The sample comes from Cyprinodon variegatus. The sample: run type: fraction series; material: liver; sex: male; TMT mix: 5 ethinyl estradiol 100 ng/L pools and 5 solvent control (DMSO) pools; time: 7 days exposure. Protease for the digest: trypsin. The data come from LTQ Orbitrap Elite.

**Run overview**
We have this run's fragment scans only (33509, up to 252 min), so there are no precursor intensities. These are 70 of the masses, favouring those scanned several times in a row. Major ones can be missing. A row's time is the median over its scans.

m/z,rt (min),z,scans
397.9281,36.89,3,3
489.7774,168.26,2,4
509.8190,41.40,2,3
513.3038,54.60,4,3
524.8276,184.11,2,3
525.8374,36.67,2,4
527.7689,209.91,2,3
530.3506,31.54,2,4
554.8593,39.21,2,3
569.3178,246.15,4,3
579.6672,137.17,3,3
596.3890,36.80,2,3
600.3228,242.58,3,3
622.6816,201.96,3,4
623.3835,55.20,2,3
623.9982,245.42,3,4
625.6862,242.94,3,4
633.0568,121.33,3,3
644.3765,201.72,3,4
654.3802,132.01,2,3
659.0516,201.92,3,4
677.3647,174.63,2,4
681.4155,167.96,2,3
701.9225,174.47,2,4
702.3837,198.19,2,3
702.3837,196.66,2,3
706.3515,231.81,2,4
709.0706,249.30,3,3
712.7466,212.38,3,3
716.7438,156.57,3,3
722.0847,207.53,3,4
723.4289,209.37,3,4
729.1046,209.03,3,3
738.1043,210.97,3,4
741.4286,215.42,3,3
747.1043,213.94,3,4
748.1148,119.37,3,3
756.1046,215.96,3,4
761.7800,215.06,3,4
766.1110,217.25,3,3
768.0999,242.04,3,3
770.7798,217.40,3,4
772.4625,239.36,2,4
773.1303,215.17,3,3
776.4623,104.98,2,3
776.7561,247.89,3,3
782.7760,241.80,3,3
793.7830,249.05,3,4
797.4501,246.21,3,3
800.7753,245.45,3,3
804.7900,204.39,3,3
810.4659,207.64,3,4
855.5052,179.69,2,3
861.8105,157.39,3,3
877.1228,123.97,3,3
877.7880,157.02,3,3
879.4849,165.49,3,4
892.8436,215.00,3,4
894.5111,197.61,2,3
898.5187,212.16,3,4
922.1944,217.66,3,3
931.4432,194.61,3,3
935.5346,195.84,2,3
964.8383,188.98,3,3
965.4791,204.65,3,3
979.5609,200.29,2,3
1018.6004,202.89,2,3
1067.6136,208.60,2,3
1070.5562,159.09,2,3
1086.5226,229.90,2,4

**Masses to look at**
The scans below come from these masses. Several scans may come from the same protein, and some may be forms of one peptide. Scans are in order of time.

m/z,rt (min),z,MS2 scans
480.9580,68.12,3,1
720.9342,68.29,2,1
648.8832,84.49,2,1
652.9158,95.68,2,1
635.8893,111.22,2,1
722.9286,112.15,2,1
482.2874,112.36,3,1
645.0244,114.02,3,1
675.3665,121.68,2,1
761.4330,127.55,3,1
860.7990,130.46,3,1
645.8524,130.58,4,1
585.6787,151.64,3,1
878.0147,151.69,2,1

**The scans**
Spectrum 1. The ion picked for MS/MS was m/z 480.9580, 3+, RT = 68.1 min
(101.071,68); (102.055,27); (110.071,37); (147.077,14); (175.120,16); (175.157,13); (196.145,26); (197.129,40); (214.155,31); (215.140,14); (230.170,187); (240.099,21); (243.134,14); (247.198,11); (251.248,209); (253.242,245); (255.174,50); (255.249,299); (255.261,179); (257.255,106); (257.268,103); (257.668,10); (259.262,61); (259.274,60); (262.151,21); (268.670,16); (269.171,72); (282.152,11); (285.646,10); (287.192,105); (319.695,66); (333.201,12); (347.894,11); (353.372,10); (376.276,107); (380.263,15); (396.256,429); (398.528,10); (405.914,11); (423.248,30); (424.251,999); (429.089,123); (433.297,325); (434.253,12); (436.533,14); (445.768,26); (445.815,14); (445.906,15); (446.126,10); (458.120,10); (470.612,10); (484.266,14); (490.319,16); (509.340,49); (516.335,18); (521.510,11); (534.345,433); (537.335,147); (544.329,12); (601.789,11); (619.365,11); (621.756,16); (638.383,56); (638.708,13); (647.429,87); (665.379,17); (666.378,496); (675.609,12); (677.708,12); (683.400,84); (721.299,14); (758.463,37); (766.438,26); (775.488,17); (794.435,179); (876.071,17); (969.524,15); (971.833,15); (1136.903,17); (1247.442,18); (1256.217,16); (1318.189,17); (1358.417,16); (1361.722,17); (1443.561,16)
Ion assignments: b(2) 424.251 | b(4) 666.378 | y(3) 534.345 | a(2) 396.256 | y(2) 433.297 | cleaved tag 230.170 | b(5) 794.435 | b(3) 537.335 | y(1) 376.276 | b(1) 287.192 | y(4) 647.429 | b(3)++ 269.171 | imm. Q 101.071 | a(4) 638.383 | a(3) 509.340 | int. IT-H2O 197.129 | y(5)-NH3 758.463 | imm. H 110.071 | imm. E 102.055 | a(5) 766.438 | y(3)-H2O 516.335 | y(5) 775.488 | int. LE 243.134 | int. IT 215.140
Candidate: (tmt)-GHLEQITGK(tmt)
Certainty: 99%
Lower-ranked matches: -
Protein: Heterochromatin protein 1-binding protein 3 (A0A3Q2GM78)

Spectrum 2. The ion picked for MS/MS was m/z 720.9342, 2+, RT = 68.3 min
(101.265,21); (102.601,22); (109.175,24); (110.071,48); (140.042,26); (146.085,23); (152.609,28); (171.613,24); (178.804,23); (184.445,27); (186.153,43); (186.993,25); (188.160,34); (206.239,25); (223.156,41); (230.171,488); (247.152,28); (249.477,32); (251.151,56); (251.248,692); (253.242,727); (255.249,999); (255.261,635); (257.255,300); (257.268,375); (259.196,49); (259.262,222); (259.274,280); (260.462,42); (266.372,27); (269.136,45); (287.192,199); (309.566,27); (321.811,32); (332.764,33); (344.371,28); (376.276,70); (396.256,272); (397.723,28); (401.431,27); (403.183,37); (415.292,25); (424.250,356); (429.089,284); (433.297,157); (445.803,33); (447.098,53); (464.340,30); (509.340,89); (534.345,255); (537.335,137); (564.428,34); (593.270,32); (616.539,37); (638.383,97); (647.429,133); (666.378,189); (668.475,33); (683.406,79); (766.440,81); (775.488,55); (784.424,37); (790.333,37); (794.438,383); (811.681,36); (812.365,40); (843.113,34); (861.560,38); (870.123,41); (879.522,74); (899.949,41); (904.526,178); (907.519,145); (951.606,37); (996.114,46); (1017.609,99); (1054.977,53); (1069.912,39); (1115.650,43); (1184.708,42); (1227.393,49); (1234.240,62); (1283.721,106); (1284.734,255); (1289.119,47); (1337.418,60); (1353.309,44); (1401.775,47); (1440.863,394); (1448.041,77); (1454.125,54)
The same neutral mass as scan 1, at another charge and at about the same time. Recurring here: that scan's b(3), b(4), b(5), y(1), y(2), y(3), y(4) and y(5).
Ion assignments: cleaved tag 230.171 | parent 1440.863 | b(5) 794.438 | b(2) 424.250 | a(2) 396.256 | y(3) 534.345 | b(1) 287.192 | b(4) 666.378 | y(6) 904.526 | y(2) 433.297 | b(6) 907.519 | b(3) 537.335 | y(4) 647.429 | y(7) 1017.609 | a(4) 638.383 | a(3) 509.340 | a(5) 766.440 | a(6) 879.522 | y(1) 376.276 | y(5) 775.488 | a(1) 259.196 | imm. H 110.071 | b(5)++ 397.723
Candidate: (tmt)-GHLEQITGK(tmt)
Certainty: 99%
Lower-ranked matches: -
Protein: Heterochromatin protein 1-binding protein 3 (A0A3Q2GM78)

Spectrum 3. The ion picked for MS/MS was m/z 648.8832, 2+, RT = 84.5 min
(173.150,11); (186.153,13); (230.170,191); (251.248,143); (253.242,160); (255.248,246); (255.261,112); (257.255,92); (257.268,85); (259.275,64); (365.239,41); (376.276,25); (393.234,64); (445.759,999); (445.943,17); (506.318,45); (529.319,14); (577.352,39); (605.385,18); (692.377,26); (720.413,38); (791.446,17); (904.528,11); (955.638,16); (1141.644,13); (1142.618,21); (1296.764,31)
Ion assignments: cleaved tag 230.170 | b(1) 393.234 | b(2) 506.318 | a(1) 365.239 | y(3) 577.352 | b(4) 720.413 | parent 1296.764 | y(4) 692.377 | y(1) 376.276 | b(3) 605.385 | y(5) 791.446 | y(6) 904.528
Candidate: (tmt)-YLVDSNK(tmt)
Certainty: 90%
Lower-ranked matches: -
Protein: Heterochromatin protein 1-binding protein 3 (A0A3Q2GM78)

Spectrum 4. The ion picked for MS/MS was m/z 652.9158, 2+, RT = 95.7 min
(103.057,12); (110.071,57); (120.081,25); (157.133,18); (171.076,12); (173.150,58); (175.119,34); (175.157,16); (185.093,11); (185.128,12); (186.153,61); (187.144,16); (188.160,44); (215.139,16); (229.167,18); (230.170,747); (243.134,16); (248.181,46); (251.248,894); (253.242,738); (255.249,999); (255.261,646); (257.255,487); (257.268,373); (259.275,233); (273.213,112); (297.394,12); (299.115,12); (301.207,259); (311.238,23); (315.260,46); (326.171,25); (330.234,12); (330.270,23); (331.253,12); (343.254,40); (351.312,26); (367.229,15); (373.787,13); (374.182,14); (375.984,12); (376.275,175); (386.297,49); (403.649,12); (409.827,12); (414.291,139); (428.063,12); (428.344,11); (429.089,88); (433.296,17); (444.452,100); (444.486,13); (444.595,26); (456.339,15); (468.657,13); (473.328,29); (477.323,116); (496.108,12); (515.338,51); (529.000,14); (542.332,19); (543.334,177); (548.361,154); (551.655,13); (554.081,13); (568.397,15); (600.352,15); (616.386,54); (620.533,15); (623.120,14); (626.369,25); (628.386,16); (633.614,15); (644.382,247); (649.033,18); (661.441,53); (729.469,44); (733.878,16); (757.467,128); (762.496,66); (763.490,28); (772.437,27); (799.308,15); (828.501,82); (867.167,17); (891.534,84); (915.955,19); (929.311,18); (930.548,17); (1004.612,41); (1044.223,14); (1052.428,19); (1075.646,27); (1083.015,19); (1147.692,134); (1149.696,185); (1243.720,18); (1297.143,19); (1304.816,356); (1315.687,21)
Ion assignments: cleaved tag 230.170 | parent 1304.816 | b(1) 301.207 | b(4) 644.382 | b(3) 543.334 | y(1) 376.275 | y(3) 548.361 | b(2) 414.291 | b(5) 757.467 | y(2) 477.323 | a(1) 273.213 | y(6) 891.534 | b(6) 828.501 | y(5) 762.496 | a(4) 616.386 | y(4) 661.441 | a(3) 515.338 | a(2) 386.297 | a(5) 729.469 | y(7) 1004.612 | b(4)-H2O 626.369
Candidate: (tmt)-ALETIATK(tmt)
Certainty: 95%
Lower-ranked matches: -
Protein: Mitofusin 1b (A0A3Q2GE64)

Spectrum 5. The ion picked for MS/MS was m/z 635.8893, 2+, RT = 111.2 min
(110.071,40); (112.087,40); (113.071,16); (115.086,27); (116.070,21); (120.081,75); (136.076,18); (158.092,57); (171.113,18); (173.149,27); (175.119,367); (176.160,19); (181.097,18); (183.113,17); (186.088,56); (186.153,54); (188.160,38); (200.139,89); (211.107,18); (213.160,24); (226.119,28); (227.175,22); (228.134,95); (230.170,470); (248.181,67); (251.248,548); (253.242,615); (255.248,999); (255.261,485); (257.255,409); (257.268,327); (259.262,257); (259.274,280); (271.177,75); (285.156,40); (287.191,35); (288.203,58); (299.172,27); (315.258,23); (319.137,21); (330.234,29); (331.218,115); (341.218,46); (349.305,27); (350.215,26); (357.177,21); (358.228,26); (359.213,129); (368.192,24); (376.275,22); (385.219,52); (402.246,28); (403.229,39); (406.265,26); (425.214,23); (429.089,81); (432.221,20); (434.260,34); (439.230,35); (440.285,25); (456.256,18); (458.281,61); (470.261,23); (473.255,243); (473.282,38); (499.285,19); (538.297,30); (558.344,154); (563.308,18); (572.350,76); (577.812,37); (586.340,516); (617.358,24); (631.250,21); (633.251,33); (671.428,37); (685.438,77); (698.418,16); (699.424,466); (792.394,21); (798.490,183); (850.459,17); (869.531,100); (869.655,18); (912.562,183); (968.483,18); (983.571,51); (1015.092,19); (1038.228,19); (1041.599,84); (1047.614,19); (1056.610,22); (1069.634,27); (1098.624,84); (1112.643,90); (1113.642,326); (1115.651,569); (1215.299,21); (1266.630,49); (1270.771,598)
Ion assignments: parent 1270.771 | b(3) 586.340 | cleaved tag 230.170 | b(4) 699.424 | y(1) 175.119 | b(2) 473.255 | b(5) 798.490 | y(8) 912.562 | a(3) 558.344 | b(1) 359.213 | a(1) 331.218 | b(6) 869.531 | y(6) 685.438 | y(5) 572.350 | y(2)-NH3 271.177 | y(2) 288.203 | y(1)-NH3 158.092 | y(3)-NH3 385.219 | b(7) 983.571 | int. NLL 341.218 | imm. R-NH3 112.087 | int. VAN 285.156 | y(4) 473.282 | a(4) 671.428 | y(3) 402.246 | int. ANL 299.172 | int. NLLV 440.285 | y(4)-NH3 456.256
Candidate: (tmt)-ENLLVANLR
Certainty: 99%
Lower-ranked matches: -
Protein: Heterochromatin protein 1-binding protein 3 (A0A3Q2GM78)

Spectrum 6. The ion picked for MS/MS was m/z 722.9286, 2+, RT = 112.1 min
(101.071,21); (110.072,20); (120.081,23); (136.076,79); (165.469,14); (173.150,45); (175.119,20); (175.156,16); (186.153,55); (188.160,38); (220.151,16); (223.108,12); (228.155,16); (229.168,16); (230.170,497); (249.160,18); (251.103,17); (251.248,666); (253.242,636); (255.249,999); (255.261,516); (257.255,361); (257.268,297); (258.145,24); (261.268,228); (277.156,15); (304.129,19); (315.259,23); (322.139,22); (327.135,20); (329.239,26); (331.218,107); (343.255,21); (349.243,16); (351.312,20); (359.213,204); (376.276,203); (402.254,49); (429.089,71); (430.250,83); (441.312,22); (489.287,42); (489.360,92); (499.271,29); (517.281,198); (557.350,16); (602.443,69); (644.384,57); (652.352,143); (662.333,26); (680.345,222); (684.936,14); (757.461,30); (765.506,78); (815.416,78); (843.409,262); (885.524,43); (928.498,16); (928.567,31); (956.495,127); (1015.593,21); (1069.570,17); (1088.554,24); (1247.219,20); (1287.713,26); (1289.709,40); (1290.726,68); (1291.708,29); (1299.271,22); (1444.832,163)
Ion assignments: cleaved tag 230.170 | b(5) 843.409 | b(4) 680.345 | b(1) 359.213 | y(1) 376.276 | b(3) 517.281 | a(4) 652.352 | b(6) 956.495 | a(1) 331.218 | y(2) 489.360 | b(2) 430.250 | imm. Y 136.076 | a(5) 815.416 | y(4) 765.506 | y(3) 602.443 | a(2) 402.254 | a(3) 489.287 | y(5) 928.567 | b(3)-H2O 499.271 | b(4)-H2O 662.333 | int. ASY 322.139 | y(6) 1015.593 | int. ASY-H2O 304.129 | b(7) 1069.570 | a(6) 928.498
Candidate: (tmt)-EASYYLIK(tmt)
Certainty: 99%
Lower-ranked matches: -
Protein: Heterochromatin protein 1-binding protein 3 (A0A3Q2GM78)

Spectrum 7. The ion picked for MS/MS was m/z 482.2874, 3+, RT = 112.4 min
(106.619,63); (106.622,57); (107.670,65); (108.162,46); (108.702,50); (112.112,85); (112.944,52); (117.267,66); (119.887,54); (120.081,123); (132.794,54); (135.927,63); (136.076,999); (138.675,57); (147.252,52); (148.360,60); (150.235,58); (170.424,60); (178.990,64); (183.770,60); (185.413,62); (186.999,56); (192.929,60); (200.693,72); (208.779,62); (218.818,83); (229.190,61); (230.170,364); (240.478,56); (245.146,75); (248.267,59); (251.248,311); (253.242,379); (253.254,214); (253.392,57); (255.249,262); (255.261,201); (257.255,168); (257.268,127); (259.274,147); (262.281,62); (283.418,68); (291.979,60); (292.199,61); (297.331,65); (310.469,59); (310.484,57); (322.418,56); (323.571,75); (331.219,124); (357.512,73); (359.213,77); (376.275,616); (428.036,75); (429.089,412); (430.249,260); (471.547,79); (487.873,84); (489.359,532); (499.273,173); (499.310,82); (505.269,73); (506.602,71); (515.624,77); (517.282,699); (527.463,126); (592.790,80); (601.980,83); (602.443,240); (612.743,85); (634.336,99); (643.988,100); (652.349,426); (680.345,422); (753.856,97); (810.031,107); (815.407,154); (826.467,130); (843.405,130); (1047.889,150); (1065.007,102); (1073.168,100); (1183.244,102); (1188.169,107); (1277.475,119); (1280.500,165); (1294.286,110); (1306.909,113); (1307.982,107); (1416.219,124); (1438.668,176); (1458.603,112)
The same neutral mass as scan 6, in a different charge state and at about the same time. Recurring here: scan 6's b(1), b(2), b(3), b(4), b(5), y(1), y(2) and y(3).
Ion assignments: imm. Y 136.076 | b(3) 517.282 | y(1) 376.275 | y(2) 489.359 | a(4) 652.349 | b(4) 680.345 | cleaved tag 230.170 | b(2) 430.249 | y(3) 602.443 | b(3)-H2O 499.273 | a(5) 815.407 | b(5) 843.405 | a(1) 331.219 | b(1) 359.213
Candidate: (tmt)-EASYYLIK(tmt)
Certainty: 99%
Lower-ranked matches: -
Protein: Heterochromatin protein 1-binding protein 3 (A0A3Q2GM78)

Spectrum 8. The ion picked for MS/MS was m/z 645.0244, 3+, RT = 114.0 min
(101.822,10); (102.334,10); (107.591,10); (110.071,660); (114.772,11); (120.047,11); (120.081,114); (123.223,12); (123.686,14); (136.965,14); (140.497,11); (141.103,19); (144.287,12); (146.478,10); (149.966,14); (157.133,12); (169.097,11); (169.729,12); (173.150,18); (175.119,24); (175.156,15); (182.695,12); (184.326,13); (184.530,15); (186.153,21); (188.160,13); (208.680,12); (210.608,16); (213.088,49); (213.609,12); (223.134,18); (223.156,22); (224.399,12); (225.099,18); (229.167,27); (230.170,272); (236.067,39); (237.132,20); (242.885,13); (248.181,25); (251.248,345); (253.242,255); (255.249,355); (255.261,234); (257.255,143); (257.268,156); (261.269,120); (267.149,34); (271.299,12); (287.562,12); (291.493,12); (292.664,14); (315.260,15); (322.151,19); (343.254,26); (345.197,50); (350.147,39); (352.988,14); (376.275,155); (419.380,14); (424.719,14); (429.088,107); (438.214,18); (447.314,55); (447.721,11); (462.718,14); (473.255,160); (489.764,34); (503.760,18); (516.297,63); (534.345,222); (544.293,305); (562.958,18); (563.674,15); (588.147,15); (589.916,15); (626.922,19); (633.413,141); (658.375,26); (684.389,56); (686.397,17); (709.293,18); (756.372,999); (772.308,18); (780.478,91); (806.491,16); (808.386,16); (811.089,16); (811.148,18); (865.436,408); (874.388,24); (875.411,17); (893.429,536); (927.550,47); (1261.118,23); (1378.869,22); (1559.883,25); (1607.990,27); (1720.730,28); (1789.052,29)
Ion assignments: b(5) 756.372 | imm. H 110.071 | b(6) 893.429 | a(6) 865.436 | b(3) 544.293 | cleaved tag 230.170 | y(3) 534.345 | b(2) 473.255 | y(1) 376.275 | y(4) 633.413 | imm. F 120.081 | y(5) 780.478 | a(3) 516.297 | y(2) 447.314 | b(1) 345.197 | int. PD 213.088 | y(6) 927.550 | int. PDH 350.147 | int. AP-CO 141.103 | b(7)++ 503.760 | b(6)-H2O++ 438.214 | int. AP 169.097
Candidate: (tmt)-DQAPDHIFFVSAK(tmt)
Certainty: 99%
Lower-ranked matches: -
Protein: Mitofusin 1b (A0A3Q2GE64)

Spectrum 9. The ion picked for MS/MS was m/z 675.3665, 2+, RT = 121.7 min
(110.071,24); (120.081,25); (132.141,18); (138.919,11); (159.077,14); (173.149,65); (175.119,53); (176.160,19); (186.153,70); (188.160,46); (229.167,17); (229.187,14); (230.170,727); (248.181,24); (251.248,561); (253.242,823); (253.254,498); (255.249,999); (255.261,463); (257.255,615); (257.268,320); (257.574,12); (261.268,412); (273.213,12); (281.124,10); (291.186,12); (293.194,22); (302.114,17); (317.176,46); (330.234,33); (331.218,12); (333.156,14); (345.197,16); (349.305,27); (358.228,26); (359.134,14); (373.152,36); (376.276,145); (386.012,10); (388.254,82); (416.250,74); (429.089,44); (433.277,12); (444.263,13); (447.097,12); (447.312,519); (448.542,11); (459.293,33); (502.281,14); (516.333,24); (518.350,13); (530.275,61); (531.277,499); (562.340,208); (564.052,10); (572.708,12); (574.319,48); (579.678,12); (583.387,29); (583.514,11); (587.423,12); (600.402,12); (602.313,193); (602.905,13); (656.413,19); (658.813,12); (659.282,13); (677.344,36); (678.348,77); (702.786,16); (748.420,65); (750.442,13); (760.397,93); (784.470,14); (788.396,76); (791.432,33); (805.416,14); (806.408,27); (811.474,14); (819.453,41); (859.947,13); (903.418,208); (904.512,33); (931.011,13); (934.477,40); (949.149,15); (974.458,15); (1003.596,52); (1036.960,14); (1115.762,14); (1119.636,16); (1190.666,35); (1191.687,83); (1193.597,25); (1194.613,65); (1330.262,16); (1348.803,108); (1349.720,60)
Ion assignments: cleaved tag 230.170 | y(2) 447.312 | b(2) 531.277 | y(3) 562.340 | b(5) 903.418 | b(3) 602.313 | y(1) 376.276 | a(4) 760.397 | a(1) 388.254 | b(4) 788.396 | b(1) 416.250 | y(4) 748.420 | parent 1349.720 | a(3) 574.319 | y(5) 819.453 | y(6) 934.477 | int. DAW 373.152 | b(6) 974.458
Candidate: (tmt)-WDAWN(deam)AK(tmt)
Certainty: 99%
Lower-ranked matches: -
Protein: Diazepam binding inhibitor, acyl-CoA binding protein (A0A3Q2GR28)

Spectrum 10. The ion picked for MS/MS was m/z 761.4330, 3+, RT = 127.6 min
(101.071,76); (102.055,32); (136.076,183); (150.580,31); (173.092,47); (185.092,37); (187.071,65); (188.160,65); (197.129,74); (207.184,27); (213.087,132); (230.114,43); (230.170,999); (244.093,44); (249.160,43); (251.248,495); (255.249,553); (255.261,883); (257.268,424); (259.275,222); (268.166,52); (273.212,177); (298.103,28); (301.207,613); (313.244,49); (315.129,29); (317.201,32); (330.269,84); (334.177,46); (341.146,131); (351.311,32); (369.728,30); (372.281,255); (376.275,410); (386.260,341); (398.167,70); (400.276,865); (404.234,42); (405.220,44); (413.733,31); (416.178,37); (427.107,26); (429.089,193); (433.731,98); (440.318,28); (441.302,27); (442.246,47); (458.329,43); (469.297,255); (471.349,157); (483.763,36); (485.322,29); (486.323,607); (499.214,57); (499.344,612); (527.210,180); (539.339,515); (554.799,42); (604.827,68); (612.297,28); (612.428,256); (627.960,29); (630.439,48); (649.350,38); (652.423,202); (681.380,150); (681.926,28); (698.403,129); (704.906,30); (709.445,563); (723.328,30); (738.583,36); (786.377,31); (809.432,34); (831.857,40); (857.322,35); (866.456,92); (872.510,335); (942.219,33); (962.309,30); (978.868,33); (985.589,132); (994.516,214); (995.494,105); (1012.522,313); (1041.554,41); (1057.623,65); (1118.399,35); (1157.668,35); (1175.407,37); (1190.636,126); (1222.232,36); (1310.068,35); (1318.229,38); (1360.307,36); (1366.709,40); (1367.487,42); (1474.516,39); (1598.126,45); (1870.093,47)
Ion assignments: cleaved tag 230.170 | b(2) 486.323 | y(4) 709.445 | y(2) 539.339 | y(1) 376.275 | y(5) 872.510 | b(7) 1012.522 | b(2)-NH3 469.297 | b(7)-H2O 994.516 | y(3) 652.423 | imm. Y 136.076 | int. PDQGE 527.210 | b(4)-NH3 681.380 | y(6) 985.589 | int. PDQ 341.146 | b(4) 698.403 | b(7)-NH3 995.494 | b(6)-NH3++ 433.731 | b(6)-NH3 866.456 | a(1) 101.071 | int. PDQG 398.167 | b(9)-H2O++ 604.827 | b(6)++ 442.246 | int. LYG 334.177 | b(5)-NH3++ 405.220 | a(2) 458.329 | b(8)-NH3++ 554.799 | b(10)++ 649.350 | y(8) 1157.668 | b(5)-NH3 809.432 | imm. E 102.055 | b(5)++ 413.733 | int. QGE 315.129
Candidate: QK(tmt)PDQGELTALYGLYK(tmt)
Certainty: 99%
Lower-ranked matches: -
Protein: Diazepam binding inhibitor, acyl-CoA binding protein (A0A3Q2GR28)

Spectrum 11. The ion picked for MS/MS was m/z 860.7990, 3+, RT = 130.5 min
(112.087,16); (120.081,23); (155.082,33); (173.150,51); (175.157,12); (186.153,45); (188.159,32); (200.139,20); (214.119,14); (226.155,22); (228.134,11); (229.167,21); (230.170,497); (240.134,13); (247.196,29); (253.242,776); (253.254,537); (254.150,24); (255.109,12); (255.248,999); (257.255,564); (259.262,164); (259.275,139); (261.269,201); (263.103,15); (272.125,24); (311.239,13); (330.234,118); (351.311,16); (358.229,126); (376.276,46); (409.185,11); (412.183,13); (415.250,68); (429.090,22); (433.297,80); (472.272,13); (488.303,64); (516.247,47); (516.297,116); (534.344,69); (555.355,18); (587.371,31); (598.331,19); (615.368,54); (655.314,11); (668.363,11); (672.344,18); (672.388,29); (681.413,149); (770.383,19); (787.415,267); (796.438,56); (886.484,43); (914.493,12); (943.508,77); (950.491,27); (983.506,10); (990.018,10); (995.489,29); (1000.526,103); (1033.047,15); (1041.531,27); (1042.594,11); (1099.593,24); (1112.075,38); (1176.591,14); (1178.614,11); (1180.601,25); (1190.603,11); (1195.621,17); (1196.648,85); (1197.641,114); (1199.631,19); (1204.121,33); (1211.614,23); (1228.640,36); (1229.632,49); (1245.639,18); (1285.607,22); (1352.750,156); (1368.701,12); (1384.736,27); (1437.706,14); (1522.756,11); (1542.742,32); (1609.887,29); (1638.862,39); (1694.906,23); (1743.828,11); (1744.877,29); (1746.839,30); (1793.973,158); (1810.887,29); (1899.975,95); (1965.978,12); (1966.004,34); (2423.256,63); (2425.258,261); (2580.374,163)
Ion assignments: cleaved tag 230.170 | b(6) 787.415 | parent 2580.374 | y(14) 1793.973 | y(10) 1352.750 | y(4) 681.413 | b(1) 358.229 | a(1) 330.234 | b(3) 516.297 | y(9) M+1 1197.641 | b(8) 1000.526 | b(16) 1899.975 | y(9) 1196.648 | y(2) 433.297 | y(6) 943.508 | y(3) 534.344 | b(2) 415.250 | a(3) 488.303 | y(5) 796.438 | b(4) 615.368 | int. PGVFD 516.247 | y(1) 376.276 | b(7) 886.484 | y(19)++ 1112.075 | b(10) 1228.640 | a(4) 587.371 | b(5) 672.388 | b(11) 1384.736 | b(16)++ 950.491 | int. PGV 254.150 | int. VGD 272.125 | y(8) 1099.593 | b(10)-NH3 1211.614 | y(13) 1694.906 | imm. F 120.081 | b(6)-NH3 770.383 | imm. R-NH3 112.087 | y(17)++ 1033.047 | y(10)-NH3++ 668.363 | y(16)++ 983.506
Candidate: (tmt)-QGTVGDVNIDRPGVFDFTGK(tmt)
Certainty: 99%
Lower-ranked matches: -
Protein: Diazepam binding inhibitor, acyl-CoA binding protein (A0A3Q2GR28)

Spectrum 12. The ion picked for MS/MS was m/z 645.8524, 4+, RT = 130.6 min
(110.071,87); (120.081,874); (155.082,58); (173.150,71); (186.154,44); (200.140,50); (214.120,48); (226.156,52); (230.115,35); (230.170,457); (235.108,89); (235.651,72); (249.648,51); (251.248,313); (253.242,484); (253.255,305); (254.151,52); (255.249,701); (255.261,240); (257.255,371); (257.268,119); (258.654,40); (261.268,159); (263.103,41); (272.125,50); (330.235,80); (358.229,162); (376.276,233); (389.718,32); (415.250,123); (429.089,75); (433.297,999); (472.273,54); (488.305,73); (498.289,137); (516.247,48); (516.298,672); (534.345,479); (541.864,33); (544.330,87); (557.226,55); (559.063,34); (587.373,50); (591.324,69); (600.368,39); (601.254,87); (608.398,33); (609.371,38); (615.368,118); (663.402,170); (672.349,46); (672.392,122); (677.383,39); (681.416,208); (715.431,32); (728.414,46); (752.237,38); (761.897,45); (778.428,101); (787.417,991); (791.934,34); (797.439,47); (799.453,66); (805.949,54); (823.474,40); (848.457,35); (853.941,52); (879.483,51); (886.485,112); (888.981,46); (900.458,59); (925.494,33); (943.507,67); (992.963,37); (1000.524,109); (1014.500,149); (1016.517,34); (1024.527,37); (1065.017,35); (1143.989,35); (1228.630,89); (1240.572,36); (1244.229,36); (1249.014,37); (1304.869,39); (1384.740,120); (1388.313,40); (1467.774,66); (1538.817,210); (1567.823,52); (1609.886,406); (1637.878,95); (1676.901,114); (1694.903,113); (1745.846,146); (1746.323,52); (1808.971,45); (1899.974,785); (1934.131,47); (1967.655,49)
Same neutral mass as scan 11, in a different charge state and at about the same time. Recurring here: that scan's b(11), b(16), y(1), y(2), y(3), y(4), y(6) and y(13).
Ion assignments: y(2) 433.297 | b(6) 787.417 | imm. F 120.081 | b(16) 1899.974 | b(3) 516.298 | y(3) 534.345 | cleaved tag 230.170 | a(14) 1609.886 | y(1) 376.276 | b(13) 1538.817 | y(4) 681.416 | y(4)-H2O 663.402 | b(1) 358.229 | b(3)-H2O 498.289 | b(2) 415.250 | b(5) 672.392 | b(11) 1384.740 | b(4) 615.368 | y(13)-H2O 1676.901 | y(13) 1694.903 | b(7) 886.485 | b(8) 1000.524 | y(5)-H2O 778.428 | b(14) 1637.878 | int. FD-CO 235.108 | b(10) 1228.630 | a(1) 330.235 | a(3) 488.305 | y(6) 943.507 | y(11) 1467.774 | int. PG 155.082 | int. PGV 254.151 | a(4) 587.373 | int. VGD 272.125 | int. PGVFD 516.247 | int. VN 214.120 | y(14)-NH3++ 888.981 | int. FD 263.103 | y(17)-NH3++ 1024.527 | y(6)-H2O 925.494 | y(5)-H2O++ 389.718
Candidate: (tmt)-QGTVGDVNIDRPGVFDFTGK(tmt)
Certainty: 99%
Lower-ranked matches: -
Protein: Diazepam binding inhibitor, acyl-CoA binding protein (A0A3Q2GR28)

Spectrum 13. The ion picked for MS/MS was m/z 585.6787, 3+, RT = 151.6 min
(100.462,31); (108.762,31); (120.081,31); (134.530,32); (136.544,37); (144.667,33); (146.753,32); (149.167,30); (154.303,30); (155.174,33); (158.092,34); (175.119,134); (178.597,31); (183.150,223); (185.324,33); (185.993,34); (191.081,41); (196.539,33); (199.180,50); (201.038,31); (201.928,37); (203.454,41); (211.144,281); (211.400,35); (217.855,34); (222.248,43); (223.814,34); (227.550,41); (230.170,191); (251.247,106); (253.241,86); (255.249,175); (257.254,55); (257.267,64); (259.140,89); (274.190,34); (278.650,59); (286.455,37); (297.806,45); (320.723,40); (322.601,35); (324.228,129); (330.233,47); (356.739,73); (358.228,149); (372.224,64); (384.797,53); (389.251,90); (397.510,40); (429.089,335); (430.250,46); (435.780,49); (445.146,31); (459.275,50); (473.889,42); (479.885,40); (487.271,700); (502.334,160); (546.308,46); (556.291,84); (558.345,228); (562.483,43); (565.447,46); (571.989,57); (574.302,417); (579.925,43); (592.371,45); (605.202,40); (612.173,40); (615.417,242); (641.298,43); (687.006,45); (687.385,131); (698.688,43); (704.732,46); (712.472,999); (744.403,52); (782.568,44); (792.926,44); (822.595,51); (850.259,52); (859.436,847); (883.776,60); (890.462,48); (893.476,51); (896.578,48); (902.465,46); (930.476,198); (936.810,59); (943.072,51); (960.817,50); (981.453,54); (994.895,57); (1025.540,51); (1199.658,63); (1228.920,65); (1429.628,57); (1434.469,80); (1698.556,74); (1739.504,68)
Ion assignments: y(6) 712.472 | b(6) 859.436 | b(2) 487.271 | b(3) 574.302 | int. LP 211.144 | y(5) 615.417 | int. LP-CO 183.150 | b(7) 930.476 | cleaved tag 230.170 | y(4) 502.334 | b(1) 358.228 | y(1) 175.119 | b(4) 687.385 | int. LPL 324.228 | y(3) 389.251 | y(2)-NH3 259.140 | b(3)-H2O 556.291 | y(6)++ 356.739 | y(3)-NH3 372.224 | b(5) 744.403 | b(8)-H2O 1025.540 | a(2) 459.275 | a(1) 330.233 | a(3) 546.308 | y(1)-NH3 158.092
Candidate: (tmt)-QESLGDALPLIITR
Certainty: 99%
Lower-ranked matches: -
Protein: Heterochromatin protein 1-binding protein 3 (A0A3Q2GM78)

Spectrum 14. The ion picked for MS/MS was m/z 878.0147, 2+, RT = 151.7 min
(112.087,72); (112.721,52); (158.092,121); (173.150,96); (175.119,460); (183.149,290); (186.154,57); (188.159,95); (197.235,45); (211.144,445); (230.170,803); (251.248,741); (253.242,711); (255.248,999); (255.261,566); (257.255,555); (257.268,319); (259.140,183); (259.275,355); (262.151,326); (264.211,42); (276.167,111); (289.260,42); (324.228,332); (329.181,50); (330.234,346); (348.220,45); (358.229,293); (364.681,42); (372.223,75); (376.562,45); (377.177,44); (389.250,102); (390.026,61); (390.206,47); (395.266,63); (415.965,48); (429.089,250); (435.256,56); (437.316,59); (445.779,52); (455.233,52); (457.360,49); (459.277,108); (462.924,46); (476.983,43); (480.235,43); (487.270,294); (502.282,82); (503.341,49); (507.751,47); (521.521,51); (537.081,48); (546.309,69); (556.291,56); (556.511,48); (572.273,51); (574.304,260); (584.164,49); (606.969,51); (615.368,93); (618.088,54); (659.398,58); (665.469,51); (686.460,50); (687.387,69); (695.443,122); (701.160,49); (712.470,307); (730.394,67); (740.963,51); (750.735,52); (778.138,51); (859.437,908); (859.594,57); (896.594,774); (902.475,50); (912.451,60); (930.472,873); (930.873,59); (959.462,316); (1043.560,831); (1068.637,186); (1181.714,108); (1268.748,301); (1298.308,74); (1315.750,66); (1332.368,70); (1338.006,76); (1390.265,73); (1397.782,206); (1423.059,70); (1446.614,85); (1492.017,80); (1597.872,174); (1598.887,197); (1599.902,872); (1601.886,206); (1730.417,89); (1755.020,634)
Same neutral mass as scan 13, at another charge and at about the same time. Recurring here: scan 13's b(2), b(3), b(4), b(6), b(7), y(1), y(3) and y(6).
Ion assignments: b(6) 859.437 | b(7) 930.472 | b(8) 1043.560 | cleaved tag 230.170 | y(8) 896.594 | parent 1755.020 | y(1) 175.119 | a(1) 330.234 | int. LPL 324.228 | y(6) 712.470 | y(12) 1268.748 | b(2) 487.270 | b(1) 358.229 | b(3) 574.304 | y(10) 1068.637 | y(2)-NH3 259.140 | y(6)-NH3 695.443 | y(1)-NH3 158.092 | y(2) 276.167 | y(11) 1181.714 | a(2) 459.277 | y(3) 389.250 | y(3)-NH3 372.223 | imm. R-NH3 112.087 | b(4) 687.387 | a(3) 546.309 | int. ALPL 395.266 | b(7)-H2O 912.451 | b(3)-H2O 556.291 | a(7) 902.475
Candidate: (tmt)-QESLGDALPLIITR
Certainty: 99%
Lower-ranked matches: -
Protein: Heterochromatin protein 1-binding protein 3 (A0A3Q2GM78)

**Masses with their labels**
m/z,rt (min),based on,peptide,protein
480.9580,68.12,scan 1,(tmt)-GHLEQITGK(tmt),Heterochromatin protein 1-binding protein 3 (A0A3Q2GM78)
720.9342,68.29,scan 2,(tmt)-GHLEQITGK(tmt),Heterochromatin protein 1-binding protein 3 (A0A3Q2GM78)
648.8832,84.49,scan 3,(tmt)-YLVDSNK(tmt),Heterochromatin protein 1-binding protein 3 (A0A3Q2GM78)
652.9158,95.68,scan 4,(tmt)-ALETIATK(tmt),Mitofusin 1b (A0A3Q2GE64)
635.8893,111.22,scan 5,(tmt)-ENLLVANLR,Heterochromatin protein 1-binding protein 3 (A0A3Q2GM78)
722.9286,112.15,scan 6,(tmt)-EASYYLIK(tmt),Heterochromatin protein 1-binding protein 3 (A0A3Q2GM78)
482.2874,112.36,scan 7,(tmt)-EASYYLIK(tmt),Heterochromatin protein 1-binding protein 3 (A0A3Q2GM78)
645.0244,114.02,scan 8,(tmt)-DQAPDHIFFVSAK(tmt),Mitofusin 1b (A0A3Q2GE64)
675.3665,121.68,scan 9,(tmt)-WDAWN(deam)AK(tmt),"Diazepam binding inhibitor, acyl-CoA binding protein (A0A3Q2GR28)"
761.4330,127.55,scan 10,QK(tmt)PDQGELTALYGLYK(tmt),"Diazepam binding inhibitor, acyl-CoA binding protein (A0A3Q2GR28)"
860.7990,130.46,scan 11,(tmt)-QGTVGDVNIDRPGVFDFTGK(tmt),"Diazepam binding inhibitor, acyl-CoA binding protein (A0A3Q2GR28)"
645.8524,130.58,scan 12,(tmt)-QGTVGDVNIDRPGVFDFTGK(tmt),"Diazepam binding inhibitor, acyl-CoA binding protein (A0A3Q2GR28)"
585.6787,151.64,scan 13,(tmt)-QESLGDALPLIITR,Heterochromatin protein 1-binding protein 3 (A0A3Q2GM78)
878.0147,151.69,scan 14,(tmt)-QESLGDALPLIITR,Heterochromatin protein 1-binding protein 3 (A0A3Q2GM78)

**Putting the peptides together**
- Scans 1, 2, 3, 5, 6, 7, 13 and 14: 5 peptides of Heterochromatin protein 1-binding protein 3 (A0A3Q2GM78). These scans cover residues 228-241, 247-254, 284-292, 339-345 and 349-357 of its 628 residues.
- Scans 4 and 8: 2 peptides of Mitofusin 1b (A0A3Q2GE64). These scans cover residues 56-63 and 286-298 of its 758 residues.
- Scans 9, 10, 11 and 12: 3 peptides of Diazepam binding inhibitor, acyl-CoA binding protein (A0A3Q2GR28). These scans cover residues 17-52 and 55-61 of its 86 residues.